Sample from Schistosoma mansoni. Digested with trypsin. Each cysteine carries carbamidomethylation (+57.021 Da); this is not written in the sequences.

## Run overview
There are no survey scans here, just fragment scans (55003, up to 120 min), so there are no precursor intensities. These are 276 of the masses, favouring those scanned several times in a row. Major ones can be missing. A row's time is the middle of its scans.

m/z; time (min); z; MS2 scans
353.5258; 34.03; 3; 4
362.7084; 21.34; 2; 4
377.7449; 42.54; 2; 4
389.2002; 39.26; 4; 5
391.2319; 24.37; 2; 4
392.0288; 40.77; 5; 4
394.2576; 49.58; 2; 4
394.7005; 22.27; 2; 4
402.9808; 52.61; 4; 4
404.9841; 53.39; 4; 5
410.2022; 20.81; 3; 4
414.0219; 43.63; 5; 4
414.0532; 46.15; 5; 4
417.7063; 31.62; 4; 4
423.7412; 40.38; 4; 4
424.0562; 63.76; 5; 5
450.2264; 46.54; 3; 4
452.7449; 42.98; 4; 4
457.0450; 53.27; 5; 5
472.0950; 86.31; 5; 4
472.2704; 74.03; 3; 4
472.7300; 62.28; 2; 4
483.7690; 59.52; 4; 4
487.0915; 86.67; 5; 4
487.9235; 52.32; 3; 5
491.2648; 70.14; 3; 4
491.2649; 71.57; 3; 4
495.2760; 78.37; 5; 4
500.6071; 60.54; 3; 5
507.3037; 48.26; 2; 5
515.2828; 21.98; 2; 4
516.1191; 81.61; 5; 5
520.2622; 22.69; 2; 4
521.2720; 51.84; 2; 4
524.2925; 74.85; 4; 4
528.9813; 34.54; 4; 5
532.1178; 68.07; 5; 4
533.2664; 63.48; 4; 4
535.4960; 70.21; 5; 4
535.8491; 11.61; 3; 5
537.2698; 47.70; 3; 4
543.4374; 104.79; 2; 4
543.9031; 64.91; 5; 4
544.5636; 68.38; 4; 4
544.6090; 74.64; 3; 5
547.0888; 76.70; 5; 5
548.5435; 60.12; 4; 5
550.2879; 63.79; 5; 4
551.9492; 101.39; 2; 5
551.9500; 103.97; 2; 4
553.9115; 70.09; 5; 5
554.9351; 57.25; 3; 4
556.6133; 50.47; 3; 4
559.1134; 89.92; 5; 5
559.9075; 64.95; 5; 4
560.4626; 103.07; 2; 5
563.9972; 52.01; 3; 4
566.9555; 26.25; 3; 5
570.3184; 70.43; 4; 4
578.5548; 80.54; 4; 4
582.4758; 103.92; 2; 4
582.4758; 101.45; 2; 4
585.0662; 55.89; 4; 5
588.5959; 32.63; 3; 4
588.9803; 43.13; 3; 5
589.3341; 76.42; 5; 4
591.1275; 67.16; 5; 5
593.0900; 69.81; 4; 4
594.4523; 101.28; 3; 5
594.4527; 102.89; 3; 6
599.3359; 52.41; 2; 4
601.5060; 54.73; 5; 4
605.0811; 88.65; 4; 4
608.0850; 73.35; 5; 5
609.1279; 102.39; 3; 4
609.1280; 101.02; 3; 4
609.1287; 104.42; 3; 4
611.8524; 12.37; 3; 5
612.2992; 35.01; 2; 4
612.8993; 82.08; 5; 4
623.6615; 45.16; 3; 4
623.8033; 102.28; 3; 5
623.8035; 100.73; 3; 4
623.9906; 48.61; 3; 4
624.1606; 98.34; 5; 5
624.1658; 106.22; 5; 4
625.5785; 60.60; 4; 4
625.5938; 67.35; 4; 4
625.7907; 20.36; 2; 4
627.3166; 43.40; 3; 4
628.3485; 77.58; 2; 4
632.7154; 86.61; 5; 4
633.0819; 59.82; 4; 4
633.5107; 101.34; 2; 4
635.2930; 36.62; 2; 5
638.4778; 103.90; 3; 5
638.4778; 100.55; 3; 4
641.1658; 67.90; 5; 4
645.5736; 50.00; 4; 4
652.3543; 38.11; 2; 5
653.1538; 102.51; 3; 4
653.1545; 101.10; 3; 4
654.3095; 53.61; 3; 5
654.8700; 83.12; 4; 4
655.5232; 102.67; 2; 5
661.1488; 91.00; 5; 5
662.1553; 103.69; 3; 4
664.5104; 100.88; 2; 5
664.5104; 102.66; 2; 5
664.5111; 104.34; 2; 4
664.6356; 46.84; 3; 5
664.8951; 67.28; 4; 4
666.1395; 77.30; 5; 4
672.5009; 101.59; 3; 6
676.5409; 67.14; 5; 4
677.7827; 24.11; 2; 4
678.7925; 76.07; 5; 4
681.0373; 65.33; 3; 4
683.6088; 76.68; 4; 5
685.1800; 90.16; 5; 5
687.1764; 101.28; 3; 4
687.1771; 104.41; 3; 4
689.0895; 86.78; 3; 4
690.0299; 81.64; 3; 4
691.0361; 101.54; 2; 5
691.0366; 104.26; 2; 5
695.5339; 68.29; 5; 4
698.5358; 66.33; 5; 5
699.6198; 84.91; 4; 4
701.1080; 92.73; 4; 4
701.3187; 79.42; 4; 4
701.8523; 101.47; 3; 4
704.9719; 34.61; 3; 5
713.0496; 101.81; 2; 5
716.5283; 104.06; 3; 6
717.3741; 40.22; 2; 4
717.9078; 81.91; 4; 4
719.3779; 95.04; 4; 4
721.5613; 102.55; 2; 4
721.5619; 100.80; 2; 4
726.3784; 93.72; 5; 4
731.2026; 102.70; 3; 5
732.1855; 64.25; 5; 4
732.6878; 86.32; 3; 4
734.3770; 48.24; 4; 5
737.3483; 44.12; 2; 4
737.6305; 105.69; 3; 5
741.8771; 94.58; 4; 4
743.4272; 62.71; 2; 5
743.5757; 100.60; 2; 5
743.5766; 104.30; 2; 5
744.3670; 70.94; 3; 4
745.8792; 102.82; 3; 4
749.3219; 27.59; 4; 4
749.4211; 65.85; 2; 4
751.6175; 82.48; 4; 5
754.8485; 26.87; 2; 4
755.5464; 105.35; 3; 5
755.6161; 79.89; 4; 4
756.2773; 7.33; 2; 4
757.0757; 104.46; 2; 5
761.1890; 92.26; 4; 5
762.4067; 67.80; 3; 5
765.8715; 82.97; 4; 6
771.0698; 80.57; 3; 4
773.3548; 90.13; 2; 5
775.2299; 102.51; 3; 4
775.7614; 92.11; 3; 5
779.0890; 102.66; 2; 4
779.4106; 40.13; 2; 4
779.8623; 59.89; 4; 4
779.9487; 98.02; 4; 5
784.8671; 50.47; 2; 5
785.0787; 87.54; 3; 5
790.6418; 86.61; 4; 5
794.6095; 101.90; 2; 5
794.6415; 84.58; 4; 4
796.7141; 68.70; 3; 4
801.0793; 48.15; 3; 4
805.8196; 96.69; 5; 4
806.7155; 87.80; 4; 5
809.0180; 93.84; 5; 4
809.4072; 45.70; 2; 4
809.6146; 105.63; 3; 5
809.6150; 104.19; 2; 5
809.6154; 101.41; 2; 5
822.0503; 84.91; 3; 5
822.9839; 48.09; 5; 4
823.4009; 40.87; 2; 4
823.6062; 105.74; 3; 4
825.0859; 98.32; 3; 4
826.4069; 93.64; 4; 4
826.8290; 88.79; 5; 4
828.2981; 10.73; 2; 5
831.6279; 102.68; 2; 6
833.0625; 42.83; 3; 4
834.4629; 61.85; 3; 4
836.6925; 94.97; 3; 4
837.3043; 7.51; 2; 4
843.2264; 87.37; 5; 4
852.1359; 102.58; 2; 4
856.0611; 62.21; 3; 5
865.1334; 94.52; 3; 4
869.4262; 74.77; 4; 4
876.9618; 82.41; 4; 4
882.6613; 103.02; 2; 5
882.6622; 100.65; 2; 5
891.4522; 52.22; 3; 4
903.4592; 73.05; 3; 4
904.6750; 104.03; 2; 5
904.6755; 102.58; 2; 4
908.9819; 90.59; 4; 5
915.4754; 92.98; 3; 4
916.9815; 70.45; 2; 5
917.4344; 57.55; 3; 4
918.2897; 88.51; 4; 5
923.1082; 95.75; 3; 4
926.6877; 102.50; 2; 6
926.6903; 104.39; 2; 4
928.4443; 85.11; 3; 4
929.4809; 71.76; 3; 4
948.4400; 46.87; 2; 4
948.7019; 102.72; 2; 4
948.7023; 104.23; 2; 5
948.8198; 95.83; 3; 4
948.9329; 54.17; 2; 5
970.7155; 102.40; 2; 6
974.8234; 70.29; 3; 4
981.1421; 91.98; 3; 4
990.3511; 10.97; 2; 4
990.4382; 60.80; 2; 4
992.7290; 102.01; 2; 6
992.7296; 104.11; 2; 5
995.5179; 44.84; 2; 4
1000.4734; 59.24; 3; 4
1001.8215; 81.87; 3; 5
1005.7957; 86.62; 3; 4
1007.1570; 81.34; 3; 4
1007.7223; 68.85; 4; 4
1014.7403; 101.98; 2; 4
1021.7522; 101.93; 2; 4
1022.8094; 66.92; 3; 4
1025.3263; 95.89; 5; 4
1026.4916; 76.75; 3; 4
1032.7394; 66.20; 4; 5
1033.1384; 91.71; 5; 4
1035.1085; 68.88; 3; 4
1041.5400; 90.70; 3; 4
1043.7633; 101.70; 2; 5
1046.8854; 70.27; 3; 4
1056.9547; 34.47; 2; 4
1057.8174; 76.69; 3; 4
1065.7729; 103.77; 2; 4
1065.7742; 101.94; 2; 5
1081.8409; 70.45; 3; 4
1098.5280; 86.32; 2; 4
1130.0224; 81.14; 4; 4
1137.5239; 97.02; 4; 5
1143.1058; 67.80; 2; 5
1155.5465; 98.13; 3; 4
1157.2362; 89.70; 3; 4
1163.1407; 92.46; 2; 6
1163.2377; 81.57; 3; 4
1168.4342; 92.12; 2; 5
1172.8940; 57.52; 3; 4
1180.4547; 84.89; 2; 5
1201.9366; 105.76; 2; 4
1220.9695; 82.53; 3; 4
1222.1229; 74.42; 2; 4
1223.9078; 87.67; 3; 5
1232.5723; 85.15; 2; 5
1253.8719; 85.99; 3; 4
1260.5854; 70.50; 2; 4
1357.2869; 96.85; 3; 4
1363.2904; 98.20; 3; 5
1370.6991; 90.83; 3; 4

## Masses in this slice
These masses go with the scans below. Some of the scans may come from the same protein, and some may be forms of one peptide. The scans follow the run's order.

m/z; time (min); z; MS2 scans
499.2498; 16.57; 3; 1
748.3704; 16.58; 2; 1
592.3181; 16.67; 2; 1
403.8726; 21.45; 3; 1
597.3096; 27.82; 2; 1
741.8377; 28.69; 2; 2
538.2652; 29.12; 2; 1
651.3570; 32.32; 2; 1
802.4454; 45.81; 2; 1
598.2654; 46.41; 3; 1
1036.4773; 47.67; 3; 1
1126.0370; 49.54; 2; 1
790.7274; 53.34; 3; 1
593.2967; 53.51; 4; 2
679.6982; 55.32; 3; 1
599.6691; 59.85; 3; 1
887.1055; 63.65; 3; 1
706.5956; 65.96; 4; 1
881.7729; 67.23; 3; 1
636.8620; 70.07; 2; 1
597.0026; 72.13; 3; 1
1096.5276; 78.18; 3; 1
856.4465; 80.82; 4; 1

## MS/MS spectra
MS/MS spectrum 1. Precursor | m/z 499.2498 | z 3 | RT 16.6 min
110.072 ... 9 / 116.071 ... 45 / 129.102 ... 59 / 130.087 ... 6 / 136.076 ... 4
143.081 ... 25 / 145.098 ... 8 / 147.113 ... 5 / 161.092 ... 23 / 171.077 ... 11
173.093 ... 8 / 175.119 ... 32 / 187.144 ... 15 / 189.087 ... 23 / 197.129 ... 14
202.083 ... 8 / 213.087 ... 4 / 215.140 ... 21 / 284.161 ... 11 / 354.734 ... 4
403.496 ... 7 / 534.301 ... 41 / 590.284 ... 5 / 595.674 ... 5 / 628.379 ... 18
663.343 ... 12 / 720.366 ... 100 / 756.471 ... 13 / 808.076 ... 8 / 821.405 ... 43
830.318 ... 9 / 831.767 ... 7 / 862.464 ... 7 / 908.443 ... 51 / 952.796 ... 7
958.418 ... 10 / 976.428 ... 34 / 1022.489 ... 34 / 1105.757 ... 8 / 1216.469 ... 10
ID: STLTANSTGEGSSKR (high)
Explained peaks: 720.366 -> y7 | 908.443 -> y9 | 821.405 -> y8 | 534.301 -> y5 | 1022.489 -> y10 | 175.119 -> y1 | 161.092 -> a2 | 189.087 -> b2 | 215.140 -> int. TL | 187.144 -> int. TL-CO | 197.129 -> int. TL-H2O | 663.343 -> y6 | 171.077 -> b2-H2O | 284.161 -> b3-H2O | 145.098 -> int. TA-CO | 202.083 -> int. NS | 173.093 -> int. TA

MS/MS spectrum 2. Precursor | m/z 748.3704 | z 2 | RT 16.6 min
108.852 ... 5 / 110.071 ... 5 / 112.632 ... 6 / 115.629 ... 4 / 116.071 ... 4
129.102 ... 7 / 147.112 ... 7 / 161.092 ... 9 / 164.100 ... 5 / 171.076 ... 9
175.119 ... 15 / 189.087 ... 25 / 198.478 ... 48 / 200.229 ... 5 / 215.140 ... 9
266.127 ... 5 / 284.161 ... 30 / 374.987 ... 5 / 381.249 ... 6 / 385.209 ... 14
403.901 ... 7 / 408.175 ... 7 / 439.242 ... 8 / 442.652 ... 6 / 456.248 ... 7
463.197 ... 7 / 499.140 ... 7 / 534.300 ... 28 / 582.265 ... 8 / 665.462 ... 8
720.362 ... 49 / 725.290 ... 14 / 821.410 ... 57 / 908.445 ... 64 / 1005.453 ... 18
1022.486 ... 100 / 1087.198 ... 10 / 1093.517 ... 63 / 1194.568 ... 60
The same neutral mass as scan 1, at another charge and at about the same time. The peaks in common include that scan's b2, y1, y5, y7, y8, y9 and y10.
ID: STLTANSTGEGSSKR (high)
Explained peaks: 1022.486 -> y10 | 908.445 -> y9 | 1093.517 -> y11 | 1194.568 -> y12 | 821.410 -> y8 | 720.362 -> y7 | 284.161 -> b3-H2O | 534.300 -> y5 | 189.087 -> b2 | 1005.453 -> y10-NH3 | 175.119 -> y1 | 385.209 -> b4-H2O | 215.140 -> int. TL | 171.076 -> b2-H2O | 161.092 -> a2 | 456.248 -> b5-H2O

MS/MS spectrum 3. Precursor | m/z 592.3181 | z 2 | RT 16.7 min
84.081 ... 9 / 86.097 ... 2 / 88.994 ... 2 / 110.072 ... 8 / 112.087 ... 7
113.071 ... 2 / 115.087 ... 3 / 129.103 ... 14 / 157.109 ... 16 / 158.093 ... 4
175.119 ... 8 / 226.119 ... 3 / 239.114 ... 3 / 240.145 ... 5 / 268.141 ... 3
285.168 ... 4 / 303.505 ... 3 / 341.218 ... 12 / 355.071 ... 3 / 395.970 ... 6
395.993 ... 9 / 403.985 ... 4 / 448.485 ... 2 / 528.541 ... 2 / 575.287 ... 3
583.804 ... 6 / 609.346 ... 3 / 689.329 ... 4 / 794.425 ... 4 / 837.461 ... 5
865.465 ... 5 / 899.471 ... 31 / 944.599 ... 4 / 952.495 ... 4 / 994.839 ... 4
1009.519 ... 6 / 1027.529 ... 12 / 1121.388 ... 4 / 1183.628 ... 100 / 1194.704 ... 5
ID: RQPINANASGR (high)
Explained peaks: 1183.628 -> p | 899.471 -> y9 | 157.109 -> y1-H2O | 1027.529 -> y10 | 175.119 -> y1 | 112.087 -> Imm-R-NH3 | 1009.519 -> b10 | 583.804 -> p-NH3²⁺ | 865.465 -> b8 | 794.425 -> b7 | 158.093 -> y1-NH3 | 952.495 -> b9 | 689.329 -> y7 | 285.168 -> b2 | 268.141 -> b2-NH3 | 609.346 -> b5 | 575.287 -> y6 | 86.097 -> Imm-L/I

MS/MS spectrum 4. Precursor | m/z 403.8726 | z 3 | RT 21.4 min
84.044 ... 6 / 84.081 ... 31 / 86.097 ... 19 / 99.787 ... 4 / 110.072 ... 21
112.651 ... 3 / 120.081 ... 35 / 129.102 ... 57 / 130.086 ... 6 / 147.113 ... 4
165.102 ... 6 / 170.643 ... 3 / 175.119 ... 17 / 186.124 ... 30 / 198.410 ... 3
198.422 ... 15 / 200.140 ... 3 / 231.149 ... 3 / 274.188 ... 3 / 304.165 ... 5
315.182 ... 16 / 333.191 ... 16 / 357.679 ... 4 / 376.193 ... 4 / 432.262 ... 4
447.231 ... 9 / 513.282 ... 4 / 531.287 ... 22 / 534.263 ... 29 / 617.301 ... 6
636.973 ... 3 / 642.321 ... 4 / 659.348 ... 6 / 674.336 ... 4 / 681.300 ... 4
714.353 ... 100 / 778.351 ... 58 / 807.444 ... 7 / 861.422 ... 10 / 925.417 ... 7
ID: VGKFPM[Oxidation]SANSR (high)
Explained peaks: 714.353 -> y7-CH4SO | 778.351 -> y7 | 129.102 -> a2 | 120.081 -> Imm-F | 84.081 -> Imm-K-NH3 | 534.263 -> y5 | 175.119 -> y1 | 333.191 -> int. GKF | 861.422 -> y8-CH4SO | 447.231 -> y4 | 925.417 -> y8 | 617.301 -> y6-CH4SO | 376.193 -> y3 | 432.262 -> b4 | 681.300 -> y6

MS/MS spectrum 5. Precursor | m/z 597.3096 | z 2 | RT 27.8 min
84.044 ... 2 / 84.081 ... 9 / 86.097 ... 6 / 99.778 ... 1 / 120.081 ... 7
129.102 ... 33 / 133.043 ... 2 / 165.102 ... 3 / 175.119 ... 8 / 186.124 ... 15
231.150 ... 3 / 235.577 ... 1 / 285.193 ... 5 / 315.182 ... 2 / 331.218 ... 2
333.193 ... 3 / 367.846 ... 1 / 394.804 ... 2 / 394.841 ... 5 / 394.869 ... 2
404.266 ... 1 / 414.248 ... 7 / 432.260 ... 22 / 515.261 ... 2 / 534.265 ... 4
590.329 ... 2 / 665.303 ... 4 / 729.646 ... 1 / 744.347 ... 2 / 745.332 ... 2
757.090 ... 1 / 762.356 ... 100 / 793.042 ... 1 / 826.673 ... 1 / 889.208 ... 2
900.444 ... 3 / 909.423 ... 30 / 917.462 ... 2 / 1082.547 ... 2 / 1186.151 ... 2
Compared with scan 4, this peptide measures about 15.99 Da lighter. Shared peaks include scan 4's b4, y1 and y5. Moved by the same mass: that scan's y6 to 665.303, y7 to 762.356, y8 to 909.423.
ID: VGKFPMSANSR (high)
Explained peaks: 762.356 -> y7 | 129.102 -> a2 | 909.423 -> y8 | 432.260 -> b4 | 186.124 -> int. GK | 84.081 -> Imm-K-NH3 | 175.119 -> y1 | 414.248 -> b4-H2O | 120.081 -> Imm-F | 285.193 -> b3 | 534.265 -> y5 | 665.303 -> y6 | 333.193 -> int. GKF | 745.332 -> y7-NH3 | 744.347 -> y7-H2O | 404.266 -> a4

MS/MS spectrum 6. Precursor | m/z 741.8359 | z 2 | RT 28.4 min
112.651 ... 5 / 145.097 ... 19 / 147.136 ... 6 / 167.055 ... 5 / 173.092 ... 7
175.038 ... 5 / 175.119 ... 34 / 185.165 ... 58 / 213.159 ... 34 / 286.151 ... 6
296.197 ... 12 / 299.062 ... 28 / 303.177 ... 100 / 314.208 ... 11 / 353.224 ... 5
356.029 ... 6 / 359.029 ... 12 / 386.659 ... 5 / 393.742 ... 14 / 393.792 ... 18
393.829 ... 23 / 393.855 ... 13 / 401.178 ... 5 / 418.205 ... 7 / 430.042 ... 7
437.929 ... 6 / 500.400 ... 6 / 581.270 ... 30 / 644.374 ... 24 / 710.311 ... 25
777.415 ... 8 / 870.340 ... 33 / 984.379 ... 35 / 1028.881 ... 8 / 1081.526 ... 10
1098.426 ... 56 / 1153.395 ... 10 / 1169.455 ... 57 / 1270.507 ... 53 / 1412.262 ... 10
ID: VLTANNCEYDQR (high)
Explained peaks: 303.177 -> y2 | 185.165 -> a2 | 1169.455 -> y9 | 1098.426 -> y8 | 1270.507 -> y10 | 984.379 -> y7 | 213.159 -> b2 | 175.119 -> y1 | 870.340 -> y6 | 581.270 -> y4 | 710.311 -> y5 | 145.097 -> int. TA-CO | 296.197 -> b3-H2O | 314.208 -> b3 | 418.205 -> y3 | 173.092 -> int. TA | 286.151 -> y2-NH3 | 401.178 -> y3-NH3

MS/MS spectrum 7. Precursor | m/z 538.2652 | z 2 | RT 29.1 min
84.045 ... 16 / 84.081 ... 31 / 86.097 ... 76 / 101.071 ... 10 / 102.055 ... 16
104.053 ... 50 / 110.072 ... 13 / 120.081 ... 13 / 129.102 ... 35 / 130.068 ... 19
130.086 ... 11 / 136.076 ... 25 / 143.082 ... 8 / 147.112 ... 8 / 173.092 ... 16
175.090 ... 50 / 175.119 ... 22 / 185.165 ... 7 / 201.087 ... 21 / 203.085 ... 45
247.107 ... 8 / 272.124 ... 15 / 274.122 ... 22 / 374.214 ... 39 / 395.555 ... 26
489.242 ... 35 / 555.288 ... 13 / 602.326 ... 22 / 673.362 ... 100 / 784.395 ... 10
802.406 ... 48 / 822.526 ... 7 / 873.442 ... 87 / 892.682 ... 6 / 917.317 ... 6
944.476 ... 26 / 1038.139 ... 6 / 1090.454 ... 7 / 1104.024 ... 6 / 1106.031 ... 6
ID: MAAEALDAQR (high)
Explained peaks: 673.362 -> y6 | 873.442 -> y8 | 86.097 -> Imm-L/I | 104.053 -> Imm-M | 175.090 -> a2 | 802.406 -> y7 | 203.085 -> b2 | 374.214 -> y3 | 489.242 -> y4 | 944.476 -> y9 | 602.326 -> y5 | 175.119 -> y1 | 274.122 -> b3 | 201.087 -> int. AE | 102.055 -> Imm-E | 173.092 -> int. AE-CO | 84.045 -> Imm-E-H2O | 272.124 -> int. AAE | 101.071 -> Imm-Q | 784.395 -> y7-H2O | 143.082 -> int. AA

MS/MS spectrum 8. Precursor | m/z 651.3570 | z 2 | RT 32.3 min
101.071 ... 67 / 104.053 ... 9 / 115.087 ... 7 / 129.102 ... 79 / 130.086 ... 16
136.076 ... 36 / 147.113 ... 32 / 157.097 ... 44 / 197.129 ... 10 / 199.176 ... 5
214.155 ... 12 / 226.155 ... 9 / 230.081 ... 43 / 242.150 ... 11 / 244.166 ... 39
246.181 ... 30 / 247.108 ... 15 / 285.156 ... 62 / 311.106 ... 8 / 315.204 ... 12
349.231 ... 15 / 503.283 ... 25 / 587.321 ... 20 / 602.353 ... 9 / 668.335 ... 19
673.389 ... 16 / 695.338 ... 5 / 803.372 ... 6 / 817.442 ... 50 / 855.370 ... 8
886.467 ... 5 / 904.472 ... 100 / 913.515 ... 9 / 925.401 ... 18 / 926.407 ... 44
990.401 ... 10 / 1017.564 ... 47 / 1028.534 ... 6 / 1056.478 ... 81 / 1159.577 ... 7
ID: GVQLSGSAVSTAPK (high)
Explained peaks: 904.472 -> y10 | 129.102 -> a2 | 101.071 -> Imm-Q | 285.156 -> b3 | 817.442 -> y9 | 1017.564 -> y11 | 157.097 -> b2 | 244.166 -> y2 | 147.113 -> y1 | 503.283 -> y5 | 130.086 -> y1-NH3 | 673.389 -> y7 | 214.155 -> int. QL-CO | 315.204 -> y3 | 242.150 -> int. QL | 602.353 -> y6 | 226.155 -> y2-H2O | 886.467 -> b10

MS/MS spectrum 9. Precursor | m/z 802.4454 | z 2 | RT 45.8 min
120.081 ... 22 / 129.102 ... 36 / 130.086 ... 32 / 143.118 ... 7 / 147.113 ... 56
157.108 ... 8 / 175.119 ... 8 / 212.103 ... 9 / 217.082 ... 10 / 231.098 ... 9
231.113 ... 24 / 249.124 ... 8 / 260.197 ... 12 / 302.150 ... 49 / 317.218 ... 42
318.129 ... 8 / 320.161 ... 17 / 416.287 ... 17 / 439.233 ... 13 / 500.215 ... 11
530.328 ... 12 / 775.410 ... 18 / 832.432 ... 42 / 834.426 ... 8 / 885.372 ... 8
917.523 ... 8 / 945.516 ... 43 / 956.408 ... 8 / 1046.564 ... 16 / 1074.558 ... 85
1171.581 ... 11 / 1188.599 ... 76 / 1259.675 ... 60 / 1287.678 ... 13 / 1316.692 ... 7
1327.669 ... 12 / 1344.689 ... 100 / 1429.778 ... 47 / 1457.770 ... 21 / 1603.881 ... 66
ID: RPYTSGLGLENVGIK (high)
Explained peaks: 1344.689 -> b13 | 1074.558 -> b10 | 1188.599 -> b11 | 1603.881 -> p | 1259.675 -> a12 | 147.113 -> y1 | 1429.778 -> y14-H2O | 945.516 -> b9 | 317.218 -> y3 | 832.432 -> b8 | 129.102 -> y1-H2O | 130.086 -> y1-NH3 | 1457.770 -> b14 | 775.410 -> b7 | 416.287 -> y4 | 1046.564 -> a10 | 1287.678 -> b12 | 260.197 -> y2 | 530.328 -> y5 | 1327.669 -> b13-NH3 | 1171.581 -> b11-NH3 | 917.523 -> a9 | 1316.692 -> a13

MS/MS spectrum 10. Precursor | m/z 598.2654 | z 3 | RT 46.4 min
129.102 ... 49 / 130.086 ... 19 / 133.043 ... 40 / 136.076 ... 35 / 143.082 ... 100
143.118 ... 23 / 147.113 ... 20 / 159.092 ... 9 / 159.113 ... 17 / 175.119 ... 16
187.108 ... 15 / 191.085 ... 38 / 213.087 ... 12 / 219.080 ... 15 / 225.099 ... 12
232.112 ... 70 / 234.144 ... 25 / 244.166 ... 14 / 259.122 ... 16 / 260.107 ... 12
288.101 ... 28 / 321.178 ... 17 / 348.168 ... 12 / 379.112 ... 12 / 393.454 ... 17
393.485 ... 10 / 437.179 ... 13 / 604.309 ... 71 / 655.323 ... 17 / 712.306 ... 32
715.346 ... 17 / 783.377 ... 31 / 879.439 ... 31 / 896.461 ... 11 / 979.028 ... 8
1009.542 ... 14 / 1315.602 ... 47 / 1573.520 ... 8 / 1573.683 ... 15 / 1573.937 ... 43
ID: SMCVPDSHFQPWSSK (high)
Explained peaks: 604.309 -> y5 | 129.102 -> y1-H2O | 1315.602 -> y11 | 133.043 -> Imm-C(cam) | 191.085 -> a2 | 712.306 -> int. PDSHFQ | 879.439 -> y7 | 234.144 -> y2 | 147.113 -> y1 | 130.086 -> y1-NH3 | 321.178 -> y3 | 715.346 -> y6-NH3 | 219.080 -> b2 | 437.179 -> int. PDSH | 379.112 -> b3 | 159.092 -> Imm-W

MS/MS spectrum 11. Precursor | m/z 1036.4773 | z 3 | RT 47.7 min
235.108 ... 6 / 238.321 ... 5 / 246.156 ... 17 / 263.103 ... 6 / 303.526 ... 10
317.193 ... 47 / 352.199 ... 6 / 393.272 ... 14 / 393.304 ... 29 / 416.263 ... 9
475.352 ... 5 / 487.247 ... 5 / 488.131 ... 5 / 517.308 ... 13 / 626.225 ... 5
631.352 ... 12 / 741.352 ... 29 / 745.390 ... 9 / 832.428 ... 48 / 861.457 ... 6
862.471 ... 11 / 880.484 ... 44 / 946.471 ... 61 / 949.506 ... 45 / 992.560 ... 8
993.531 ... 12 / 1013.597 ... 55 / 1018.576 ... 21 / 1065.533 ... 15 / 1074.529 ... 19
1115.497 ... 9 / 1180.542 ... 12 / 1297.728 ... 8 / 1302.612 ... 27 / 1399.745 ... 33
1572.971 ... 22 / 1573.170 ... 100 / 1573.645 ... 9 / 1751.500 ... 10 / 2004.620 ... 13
ID: TIHSTNSPNIDFDFDTNNQNSNNTVAAR (high)
Explained peaks: 946.471 -> y9 | 832.428 -> y8 | 317.193 -> y3 | 741.352 -> b7 | 1302.612 -> y12 | 1074.529 -> y10 | 246.156 -> y2 | 1065.533 -> b10 | 517.308 -> y5 | 631.352 -> y6 | 416.263 -> y4 | 745.390 -> y7 | 352.199 -> b3

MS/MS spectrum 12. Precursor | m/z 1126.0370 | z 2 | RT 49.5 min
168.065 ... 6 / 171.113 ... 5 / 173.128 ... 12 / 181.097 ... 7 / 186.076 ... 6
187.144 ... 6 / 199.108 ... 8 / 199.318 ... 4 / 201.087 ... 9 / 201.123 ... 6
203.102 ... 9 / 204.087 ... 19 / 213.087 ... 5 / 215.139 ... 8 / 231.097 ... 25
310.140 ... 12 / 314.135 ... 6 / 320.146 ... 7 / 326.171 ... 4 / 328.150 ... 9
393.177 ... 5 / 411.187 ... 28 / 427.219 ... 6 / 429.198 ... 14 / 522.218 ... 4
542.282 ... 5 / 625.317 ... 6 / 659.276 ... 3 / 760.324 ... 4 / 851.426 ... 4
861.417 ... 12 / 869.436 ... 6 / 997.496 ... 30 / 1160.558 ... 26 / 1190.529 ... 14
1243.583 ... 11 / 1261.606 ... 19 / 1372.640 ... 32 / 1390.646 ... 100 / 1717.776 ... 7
ID: TVSETITHQYTEPTETLTEA (fairly high)
Explained peaks: 1390.646 -> b12 | 1372.640 -> b12-H2O | 997.496 -> b9 | 1160.558 -> b10 | 231.097 -> int. ET | 1261.606 -> b11 | 429.198 -> int. TEPT | 310.140 -> int. TEP-H2O | 173.128 -> a2 | 861.417 -> y8 | 203.102 -> int. ET-CO | 201.087 -> y2-H2O | 328.150 -> int. TEP | 215.139 -> int. TI | 199.108 -> int. PT | 320.146 -> y3 | 181.097 -> int. PT-H2O | 869.436 -> b8 | 187.144 -> int. TI-CO | 201.123 -> b2 | 171.113 -> int. PT-CO | 542.282 -> int. PTETL | 213.087 -> int. ET-H2O | 393.177 -> int. QYT | 851.426 -> b8-H2O | 522.218 -> int. QYTE

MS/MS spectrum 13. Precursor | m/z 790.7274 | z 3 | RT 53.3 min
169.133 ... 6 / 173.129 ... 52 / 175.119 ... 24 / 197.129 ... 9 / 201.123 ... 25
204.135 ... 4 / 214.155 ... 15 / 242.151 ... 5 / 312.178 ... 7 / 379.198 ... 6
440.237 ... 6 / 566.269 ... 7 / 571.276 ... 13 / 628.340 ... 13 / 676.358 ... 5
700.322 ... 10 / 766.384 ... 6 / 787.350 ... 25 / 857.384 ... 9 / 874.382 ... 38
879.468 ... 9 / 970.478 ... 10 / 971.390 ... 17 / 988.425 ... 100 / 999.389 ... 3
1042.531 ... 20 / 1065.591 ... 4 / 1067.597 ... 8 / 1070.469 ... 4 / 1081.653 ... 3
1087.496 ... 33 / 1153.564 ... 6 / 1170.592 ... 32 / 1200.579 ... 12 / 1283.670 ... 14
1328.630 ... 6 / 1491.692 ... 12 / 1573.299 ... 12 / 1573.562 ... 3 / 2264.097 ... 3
ID: SLLNNSHLYQLVNSSEMQHR (high)
Explained peaks: 988.425 -> y8 | 173.129 -> a2 | 874.382 -> y7 | 1087.496 -> y9 | 1170.592 -> b10 | 787.350 -> y6 | 201.123 -> b2 | 175.119 -> y1 | 1042.531 -> b9 | 214.155 -> int. QL-CO | 1283.670 -> b11 | 571.276 -> y4 | 1200.579 -> y10 | 1491.692 -> y12 | 700.322 -> y5 | 879.468 -> b8 | 312.178 -> y2 | 766.384 -> b7 | 1328.630 -> y11 | 440.237 -> y3 | 1153.564 -> b10-NH3 | 242.151 -> int. QL | 1070.469 -> y9-NH3

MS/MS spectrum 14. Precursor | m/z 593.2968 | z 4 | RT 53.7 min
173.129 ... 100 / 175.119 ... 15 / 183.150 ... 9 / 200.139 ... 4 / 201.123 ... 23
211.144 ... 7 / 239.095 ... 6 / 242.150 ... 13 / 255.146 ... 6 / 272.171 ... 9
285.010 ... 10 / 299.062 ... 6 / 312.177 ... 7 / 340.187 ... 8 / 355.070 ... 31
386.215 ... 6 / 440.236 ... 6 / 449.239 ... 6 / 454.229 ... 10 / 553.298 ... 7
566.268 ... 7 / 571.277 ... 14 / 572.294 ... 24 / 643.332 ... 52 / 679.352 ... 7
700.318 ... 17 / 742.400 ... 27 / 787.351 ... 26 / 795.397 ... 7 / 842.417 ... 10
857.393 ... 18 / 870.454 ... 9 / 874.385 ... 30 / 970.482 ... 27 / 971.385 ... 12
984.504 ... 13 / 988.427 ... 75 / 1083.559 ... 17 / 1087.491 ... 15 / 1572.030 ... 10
The same neutral mass as scan 13, in a different charge state and at about the same time. Recurring here: that scan's y2, y3, y4, y5, y6, y7, y8 and y9.
ID: SLLNNSHLYQLVNSSEMQHR (high)
Explained peaks: 173.129 -> a2 | 988.427 -> y8 | 874.385 -> y7 | 787.351 -> y6 | 201.123 -> b2 | 700.318 -> y5 | 175.119 -> y1 | 1087.491 -> y9 | 571.277 -> y4 | 242.150 -> int. QL | 312.177 -> y2 | 440.236 -> y3

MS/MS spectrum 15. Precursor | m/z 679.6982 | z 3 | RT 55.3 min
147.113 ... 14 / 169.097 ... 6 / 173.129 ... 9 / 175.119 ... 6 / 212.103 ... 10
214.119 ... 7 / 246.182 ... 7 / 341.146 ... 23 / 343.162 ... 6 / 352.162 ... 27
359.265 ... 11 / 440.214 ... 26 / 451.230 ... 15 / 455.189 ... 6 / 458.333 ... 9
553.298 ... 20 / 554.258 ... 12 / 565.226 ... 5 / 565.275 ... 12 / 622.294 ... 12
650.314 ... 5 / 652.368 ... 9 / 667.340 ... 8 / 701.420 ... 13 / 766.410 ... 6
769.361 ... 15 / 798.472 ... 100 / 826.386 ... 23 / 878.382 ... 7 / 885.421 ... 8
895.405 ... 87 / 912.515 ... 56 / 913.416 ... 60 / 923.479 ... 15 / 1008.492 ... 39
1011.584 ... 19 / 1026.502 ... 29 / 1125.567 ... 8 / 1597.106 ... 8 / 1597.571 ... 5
ID: VDHVNGFGSIVNPNEVLVK (high)
Explained peaks: 798.472 -> y7 | 895.405 -> b9-H2O | 913.416 -> b9 | 912.515 -> y8 | 1008.492 -> b10-H2O | 1026.502 -> b10 | 352.162 -> b3 | 440.214 -> int. PNEV | 341.146 -> int. PNE | 826.386 -> b8 | 553.298 -> int. PNEVL | 1011.584 -> y9 | 769.361 -> b7 | 451.230 -> b4 | 147.113 -> y1 | 701.420 -> y6 | 622.294 -> b6 | 565.275 -> b5 | 359.265 -> y3 | 212.103 -> int. NP | 652.368 -> int. PNEVLV | 458.333 -> y4 | 885.421 -> a9 | 1125.567 -> b11 | 246.182 -> y2 | 214.119 -> int. VN | 455.189 -> int. NPNE | 343.162 -> int. NEV

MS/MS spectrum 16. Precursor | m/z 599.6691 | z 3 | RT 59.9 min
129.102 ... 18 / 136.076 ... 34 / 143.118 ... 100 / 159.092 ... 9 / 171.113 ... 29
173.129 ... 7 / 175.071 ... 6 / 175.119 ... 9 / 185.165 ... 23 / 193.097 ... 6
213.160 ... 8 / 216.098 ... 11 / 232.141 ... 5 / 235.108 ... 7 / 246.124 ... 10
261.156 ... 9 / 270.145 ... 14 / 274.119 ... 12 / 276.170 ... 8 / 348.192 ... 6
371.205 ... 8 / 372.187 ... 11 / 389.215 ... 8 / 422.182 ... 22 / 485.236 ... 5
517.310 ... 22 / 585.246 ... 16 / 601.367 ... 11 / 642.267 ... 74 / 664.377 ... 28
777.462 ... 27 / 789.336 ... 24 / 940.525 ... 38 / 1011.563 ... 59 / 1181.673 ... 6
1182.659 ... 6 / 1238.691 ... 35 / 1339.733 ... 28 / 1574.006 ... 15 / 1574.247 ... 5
ID: AVSSLTGGIAYLFKQNK (high)
Explained peaks: 143.118 -> a2 | 1011.563 -> y8 | 940.525 -> y7 | 1238.691 -> y11 | 136.076 -> Imm-Y | 171.113 -> b2 | 1339.733 -> y12 | 664.377 -> y5 | 777.462 -> y6 | 517.310 -> y4 | 129.102 -> y1-H2O | 216.098 -> int. TGG | 372.187 -> y3-NH3 | 261.156 -> y2 | 389.215 -> y3 | 276.170 -> int. FK | 371.205 -> y3-H2O | 235.108 -> int. AY | 348.192 -> int. IAY | 1181.673 -> y10 | 175.071 -> int. SS
Likely co-fragmented peptide: LVSWYDNEFGYSCR (3+, m/z 599.26): 175.119 -> y1 | 213.160 -> b2 | 422.182 -> y3 | 585.246 -> y4 | 642.267 -> y5 | 789.336 -> y6

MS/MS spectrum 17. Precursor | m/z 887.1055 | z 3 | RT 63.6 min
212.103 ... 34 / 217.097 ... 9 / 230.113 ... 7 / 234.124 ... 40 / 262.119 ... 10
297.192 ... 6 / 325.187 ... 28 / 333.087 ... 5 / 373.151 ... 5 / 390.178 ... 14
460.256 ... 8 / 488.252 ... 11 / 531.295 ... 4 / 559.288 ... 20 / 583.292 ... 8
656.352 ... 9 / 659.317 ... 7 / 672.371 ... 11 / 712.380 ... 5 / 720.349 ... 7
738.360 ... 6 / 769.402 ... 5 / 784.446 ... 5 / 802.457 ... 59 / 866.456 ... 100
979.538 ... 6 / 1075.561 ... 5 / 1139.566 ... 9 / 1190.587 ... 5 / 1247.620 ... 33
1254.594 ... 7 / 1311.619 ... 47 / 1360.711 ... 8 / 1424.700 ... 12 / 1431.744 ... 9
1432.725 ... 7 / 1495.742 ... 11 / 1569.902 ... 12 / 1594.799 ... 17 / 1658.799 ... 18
ID: NFQTSVPNIYAIGDCIPGPM[Oxidation]LAHK (high)
Explained peaks: 866.456 -> y8 | 802.457 -> y8-CH4SO | 1311.619 -> y12 | 234.124 -> a2 | 212.103 -> int. PN | 1247.620 -> y12-CH4SO | 325.187 -> int. PNI | 559.288 -> int. PNIYA | 1658.799 -> y15 | 1594.799 -> y15-CH4SO | 390.178 -> b3 | 1424.700 -> y13 | 488.252 -> int. PNIY | 1495.742 -> y14 | 672.371 -> int. PNIYAI | 262.119 -> b2 | 1431.744 -> y14-CH4SO | 1139.566 -> y10 | 1360.711 -> y13-CH4SO | 583.292 -> int. PGPM[Oxidation]LA | 659.317 -> b6-H2O | 230.113 -> int. QT | 1254.594 -> y11 | 979.538 -> y9 | 769.402 -> y7 | 333.087 -> int. GDC | 373.151 -> b3-NH3 | 1190.587 -> y22-H2O²⁺ | 712.380 -> y6

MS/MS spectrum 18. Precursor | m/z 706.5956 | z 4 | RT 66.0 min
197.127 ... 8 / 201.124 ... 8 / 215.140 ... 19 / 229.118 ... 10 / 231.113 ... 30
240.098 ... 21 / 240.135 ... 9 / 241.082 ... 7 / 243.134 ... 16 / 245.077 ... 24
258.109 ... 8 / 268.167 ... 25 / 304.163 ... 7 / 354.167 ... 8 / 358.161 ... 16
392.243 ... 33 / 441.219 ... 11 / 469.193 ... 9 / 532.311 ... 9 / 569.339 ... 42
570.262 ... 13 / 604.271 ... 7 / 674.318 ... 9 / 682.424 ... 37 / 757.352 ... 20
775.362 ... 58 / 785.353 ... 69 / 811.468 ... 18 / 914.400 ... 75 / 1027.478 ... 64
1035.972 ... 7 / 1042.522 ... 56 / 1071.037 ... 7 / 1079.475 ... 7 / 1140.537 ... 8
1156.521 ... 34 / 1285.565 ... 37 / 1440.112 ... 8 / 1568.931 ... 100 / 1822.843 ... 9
ID: KQQALLEQELDELEELESQEHER (high)
Explained peaks: 914.400 -> y7 | 785.353 -> y6 | 1027.478 -> y8 | 569.339 -> b5 | 1285.565 -> y10 | 682.424 -> b6 | 1156.521 -> y9 | 245.077 -> int. DE | 240.098 -> int. EQ-H2O | 215.140 -> int. LE-CO | 811.468 -> b7 | 243.134 -> int. LE | 358.161 -> int. ELD | 570.262 -> y4 | 441.219 -> y3 | 229.118 -> int. LD | 240.135 -> b2-NH3 | 258.109 -> int. EQ | 201.124 -> int. LD-CO | 304.163 -> y2

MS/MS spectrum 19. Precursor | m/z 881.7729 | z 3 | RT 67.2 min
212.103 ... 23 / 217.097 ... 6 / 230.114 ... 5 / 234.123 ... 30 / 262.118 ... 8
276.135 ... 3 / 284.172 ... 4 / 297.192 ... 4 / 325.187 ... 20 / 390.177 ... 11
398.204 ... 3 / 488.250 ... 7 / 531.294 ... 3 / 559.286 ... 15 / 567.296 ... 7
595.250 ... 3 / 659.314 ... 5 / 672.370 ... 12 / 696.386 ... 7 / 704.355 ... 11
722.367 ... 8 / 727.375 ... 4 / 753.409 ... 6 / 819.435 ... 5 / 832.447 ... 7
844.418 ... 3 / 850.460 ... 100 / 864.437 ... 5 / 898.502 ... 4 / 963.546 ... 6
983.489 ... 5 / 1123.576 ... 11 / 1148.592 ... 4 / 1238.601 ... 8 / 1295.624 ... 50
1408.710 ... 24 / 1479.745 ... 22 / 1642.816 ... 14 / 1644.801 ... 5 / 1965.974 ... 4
Compared with scan 17, the neutral mass is about 16.00 Da lighter. Shared peaks include that scan's b2 and b3. Shifted by that mass: scan 17's y6 to 696.386, y7 to 753.409, y8 to 850.460, y9 to 963.546, y10 to 1123.576.
ID: NFQTSVPNIYAIGDCIPGPMLAHK (high)
Explained peaks: 850.460 -> y8 | 1295.624 -> y12 | 234.123 -> a2 | 1408.710 -> y13 | 212.103 -> int. PN | 1479.745 -> y14 | 325.187 -> int. PNI | 559.286 -> int. PNIYA | 1642.816 -> y15 | 672.370 -> int. PNIYAI | 1123.576 -> y10 | 390.177 -> b3 | 1238.601 -> y11 | 262.118 -> b2 | 488.250 -> int. PNIY | 567.296 -> int. PGPMLA | 696.386 -> y6 | 963.546 -> y9 | 753.409 -> y7 | 983.489 -> b9-H2O | 659.314 -> b6-H2O | 230.114 -> int. QT | 284.172 -> y2 | 398.204 -> int. SVPN | 276.135 -> int. FQ

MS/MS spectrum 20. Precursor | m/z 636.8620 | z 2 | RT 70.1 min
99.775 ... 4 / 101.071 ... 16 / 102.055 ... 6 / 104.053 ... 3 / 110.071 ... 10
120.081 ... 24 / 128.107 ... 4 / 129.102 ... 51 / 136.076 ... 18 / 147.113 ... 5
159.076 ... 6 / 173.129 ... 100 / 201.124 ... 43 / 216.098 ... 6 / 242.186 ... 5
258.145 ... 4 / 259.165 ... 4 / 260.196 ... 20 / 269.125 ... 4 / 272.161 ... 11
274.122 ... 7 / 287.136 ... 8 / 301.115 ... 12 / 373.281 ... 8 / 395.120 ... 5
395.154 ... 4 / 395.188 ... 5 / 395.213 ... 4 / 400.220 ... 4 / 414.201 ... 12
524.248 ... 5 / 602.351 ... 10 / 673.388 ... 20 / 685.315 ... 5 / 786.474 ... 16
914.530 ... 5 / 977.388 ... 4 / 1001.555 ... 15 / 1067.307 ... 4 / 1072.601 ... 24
ID: SIASQIANDLKL (high)
Explained peaks: 173.129 -> a2 | 201.124 -> b2 | 1072.601 -> y10 | 673.388 -> y6 | 260.196 -> y2 | 101.071 -> Imm-Q | 786.474 -> y7 | 1001.555 -> y9 | 414.201 -> int. IAND | 301.115 -> int. AND | 272.161 -> b3 | 602.351 -> y5 | 373.281 -> y3 | 287.136 -> int. ASQ | 216.098 -> int. SQ | 159.076 -> int. AS | 914.530 -> y8 | 242.186 -> y2-H2O | 400.220 -> int. IASQ | 269.125 -> int. ASQ-H2O

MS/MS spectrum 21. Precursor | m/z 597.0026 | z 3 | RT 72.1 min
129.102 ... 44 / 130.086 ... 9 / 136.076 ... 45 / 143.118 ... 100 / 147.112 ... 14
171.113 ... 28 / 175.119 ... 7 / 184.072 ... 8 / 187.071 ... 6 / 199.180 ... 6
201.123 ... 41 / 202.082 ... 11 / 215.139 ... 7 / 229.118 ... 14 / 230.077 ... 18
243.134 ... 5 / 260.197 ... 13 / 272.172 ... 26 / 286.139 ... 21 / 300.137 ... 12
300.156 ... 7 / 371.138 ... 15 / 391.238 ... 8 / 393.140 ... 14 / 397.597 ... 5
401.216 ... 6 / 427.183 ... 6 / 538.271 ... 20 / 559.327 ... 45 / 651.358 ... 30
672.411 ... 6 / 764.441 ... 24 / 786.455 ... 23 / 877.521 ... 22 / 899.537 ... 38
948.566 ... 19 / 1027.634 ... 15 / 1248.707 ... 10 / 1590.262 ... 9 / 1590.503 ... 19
ID: GIDIESFKLNLPAMLK (high)
Explained peaks: 143.118 -> a2 | 559.327 -> y5 | 129.102 -> y1-H2O | 201.123 -> int. ID-CO | 899.537 -> y8 | 171.113 -> b2 | 786.455 -> y7 | 286.139 -> b3 | 1027.634 -> y9 | 229.118 -> int. ID | 147.112 -> y1 | 260.197 -> y2 | 300.137 -> int. PAM | 130.086 -> y1-NH3 | 391.238 -> y3 | 215.139 -> int. IE-CO | 672.411 -> y6 | 243.134 -> int. IE
Likely co-fragmented peptide: NDYFGELALILHEPR (3+, m/z 596.31): 175.119 -> y1 | 230.077 -> b2 | 272.172 -> y2 | 393.140 -> b3 | 401.216 -> y3 | 538.271 -> y4 | 651.358 -> y5 | 764.441 -> y6 | 877.521 -> y7 | 948.566 -> y8

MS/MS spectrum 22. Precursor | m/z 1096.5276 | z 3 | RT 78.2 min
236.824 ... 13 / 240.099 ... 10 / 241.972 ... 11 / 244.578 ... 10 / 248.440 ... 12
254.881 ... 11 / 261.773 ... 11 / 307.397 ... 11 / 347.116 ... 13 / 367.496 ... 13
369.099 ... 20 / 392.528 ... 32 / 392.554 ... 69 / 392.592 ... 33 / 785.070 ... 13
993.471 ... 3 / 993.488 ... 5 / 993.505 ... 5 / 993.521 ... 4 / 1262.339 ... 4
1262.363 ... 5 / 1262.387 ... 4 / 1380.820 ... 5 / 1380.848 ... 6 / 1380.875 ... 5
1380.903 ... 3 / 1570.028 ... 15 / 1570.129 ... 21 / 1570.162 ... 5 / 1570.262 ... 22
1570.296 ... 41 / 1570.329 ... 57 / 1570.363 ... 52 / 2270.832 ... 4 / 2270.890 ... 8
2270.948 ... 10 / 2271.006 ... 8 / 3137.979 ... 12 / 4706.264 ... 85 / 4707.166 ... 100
ID: no reliable match

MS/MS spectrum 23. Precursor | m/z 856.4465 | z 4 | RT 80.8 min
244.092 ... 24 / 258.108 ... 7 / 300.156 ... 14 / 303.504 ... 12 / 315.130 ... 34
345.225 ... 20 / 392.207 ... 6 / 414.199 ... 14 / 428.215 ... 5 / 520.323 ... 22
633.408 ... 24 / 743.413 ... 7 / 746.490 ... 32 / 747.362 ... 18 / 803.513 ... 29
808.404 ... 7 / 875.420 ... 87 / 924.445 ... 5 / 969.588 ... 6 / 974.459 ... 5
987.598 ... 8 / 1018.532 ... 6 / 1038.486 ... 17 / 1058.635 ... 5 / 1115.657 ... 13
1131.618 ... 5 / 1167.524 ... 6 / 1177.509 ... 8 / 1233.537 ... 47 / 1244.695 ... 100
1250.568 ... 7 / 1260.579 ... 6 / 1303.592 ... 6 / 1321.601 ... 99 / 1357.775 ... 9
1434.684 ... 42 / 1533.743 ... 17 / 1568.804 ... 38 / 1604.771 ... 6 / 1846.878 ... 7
ID: unassigned

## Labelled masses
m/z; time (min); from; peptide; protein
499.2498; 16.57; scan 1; STLTANSTGEGSSKR; non-specific serine/threonine protein kinase (A0A3Q0KEX1)
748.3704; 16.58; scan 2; STLTANSTGEGSSKR; non-specific serine/threonine protein kinase (A0A3Q0KEX1)
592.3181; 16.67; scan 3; RQPINANASGR; MAP/microtubule affinity-regulating kinase 3 (G4LVH5)
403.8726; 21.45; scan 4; VGKFPM[Oxidation]SANSR; Dihydrolipoyl dehydrogenase (G4VCN8)
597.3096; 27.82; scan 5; VGKFPMSANSR; Dihydrolipoyl dehydrogenase (G4VCN8)
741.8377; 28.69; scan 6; VLTANNCEYDQR; MAP/microtubule affinity-regulating kinase 3 (G4LVH5)
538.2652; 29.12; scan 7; MAAEALDAQR; non-specific serine/threonine protein kinase (A0A3Q0KEX1)
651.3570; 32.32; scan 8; GVQLSGSAVSTAPK; non-specific serine/threonine protein kinase (A0A3Q0KEX1)
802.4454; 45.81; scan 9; RPYTSGLGLENVGIK; Dihydrolipoyl dehydrogenase (G4VCN8)
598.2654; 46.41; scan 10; SMCVPDSHFQPWSSK; non-specific serine/threonine protein kinase (A0A3Q0KEX1)
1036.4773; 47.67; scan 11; TIHSTNSPNIDFDFDTNNQNSNNTVAAR; MAP/microtubule affinity-regulating kinase 3 (G4LVH5)
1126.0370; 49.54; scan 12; TVSETITHQYTEPTETLTEA; non-specific serine/threonine protein kinase (A0A3Q0KEX1)
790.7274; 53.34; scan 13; SLLNNSHLYQLVNSSEMQHR; Dihydrolipoyl dehydrogenase (G4VCN8)
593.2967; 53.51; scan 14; SLLNNSHLYQLVNSSEMQHR; Dihydrolipoyl dehydrogenase (G4VCN8)
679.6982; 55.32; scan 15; VDHVNGFGSIVNPNEVLVK; Dihydrolipoyl dehydrogenase (G4VCN8)
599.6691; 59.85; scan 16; AVSSLTGGIAYLFKQNK; Dihydrolipoyl dehydrogenase (G4VCN8)
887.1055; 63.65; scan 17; NFQTSVPNIYAIGDCIPGPM[Oxidation]LAHK; Dihydrolipoyl dehydrogenase (G4VCN8)
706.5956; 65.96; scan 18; KQQALLEQELDELEELESQEHER; non-specific serine/threonine protein kinase (A0A3Q0KEX1)
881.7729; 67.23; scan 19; NFQTSVPNIYAIGDCIPGPMLAHK; Dihydrolipoyl dehydrogenase (G4VCN8)
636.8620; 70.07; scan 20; SIASQIANDLKL; MAP/microtubule affinity-regulating kinase 3 (G4LVH5)
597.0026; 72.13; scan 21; GIDIESFKLNLPAMLK; Dihydrolipoyl dehydrogenase (G4VCN8)
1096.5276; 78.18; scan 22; unknown; -
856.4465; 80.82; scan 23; unknown; -

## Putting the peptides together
- Scans 1, 2, 7, 8, 10, 12 and 18: 6 peptides of non-specific serine/threonine protein kinase (A0A3Q0KEX1). These scans cover residues 256-265, 267-280, 302-324, 544-558, 884-898 and 1177-1196 of its 1196 residues.
- Scans 3, 6, 11 and 20: 4 peptides of MAP/microtubule affinity-regulating kinase 3 (G4LVH5). These scans cover residues 655-665, 890-917, 1081-1092 and 1141-1152 of its 1152 residues.
- Scans 4, 5, 9, 13, 14, 15, 16, 17, 19 and 21: 7 peptides of Dihydrolipoyl dehydrogenase (G4VCN8). These scans cover residues 78-113, 118-153, 303-317, 329-352 and 405-415 of its 497 residues.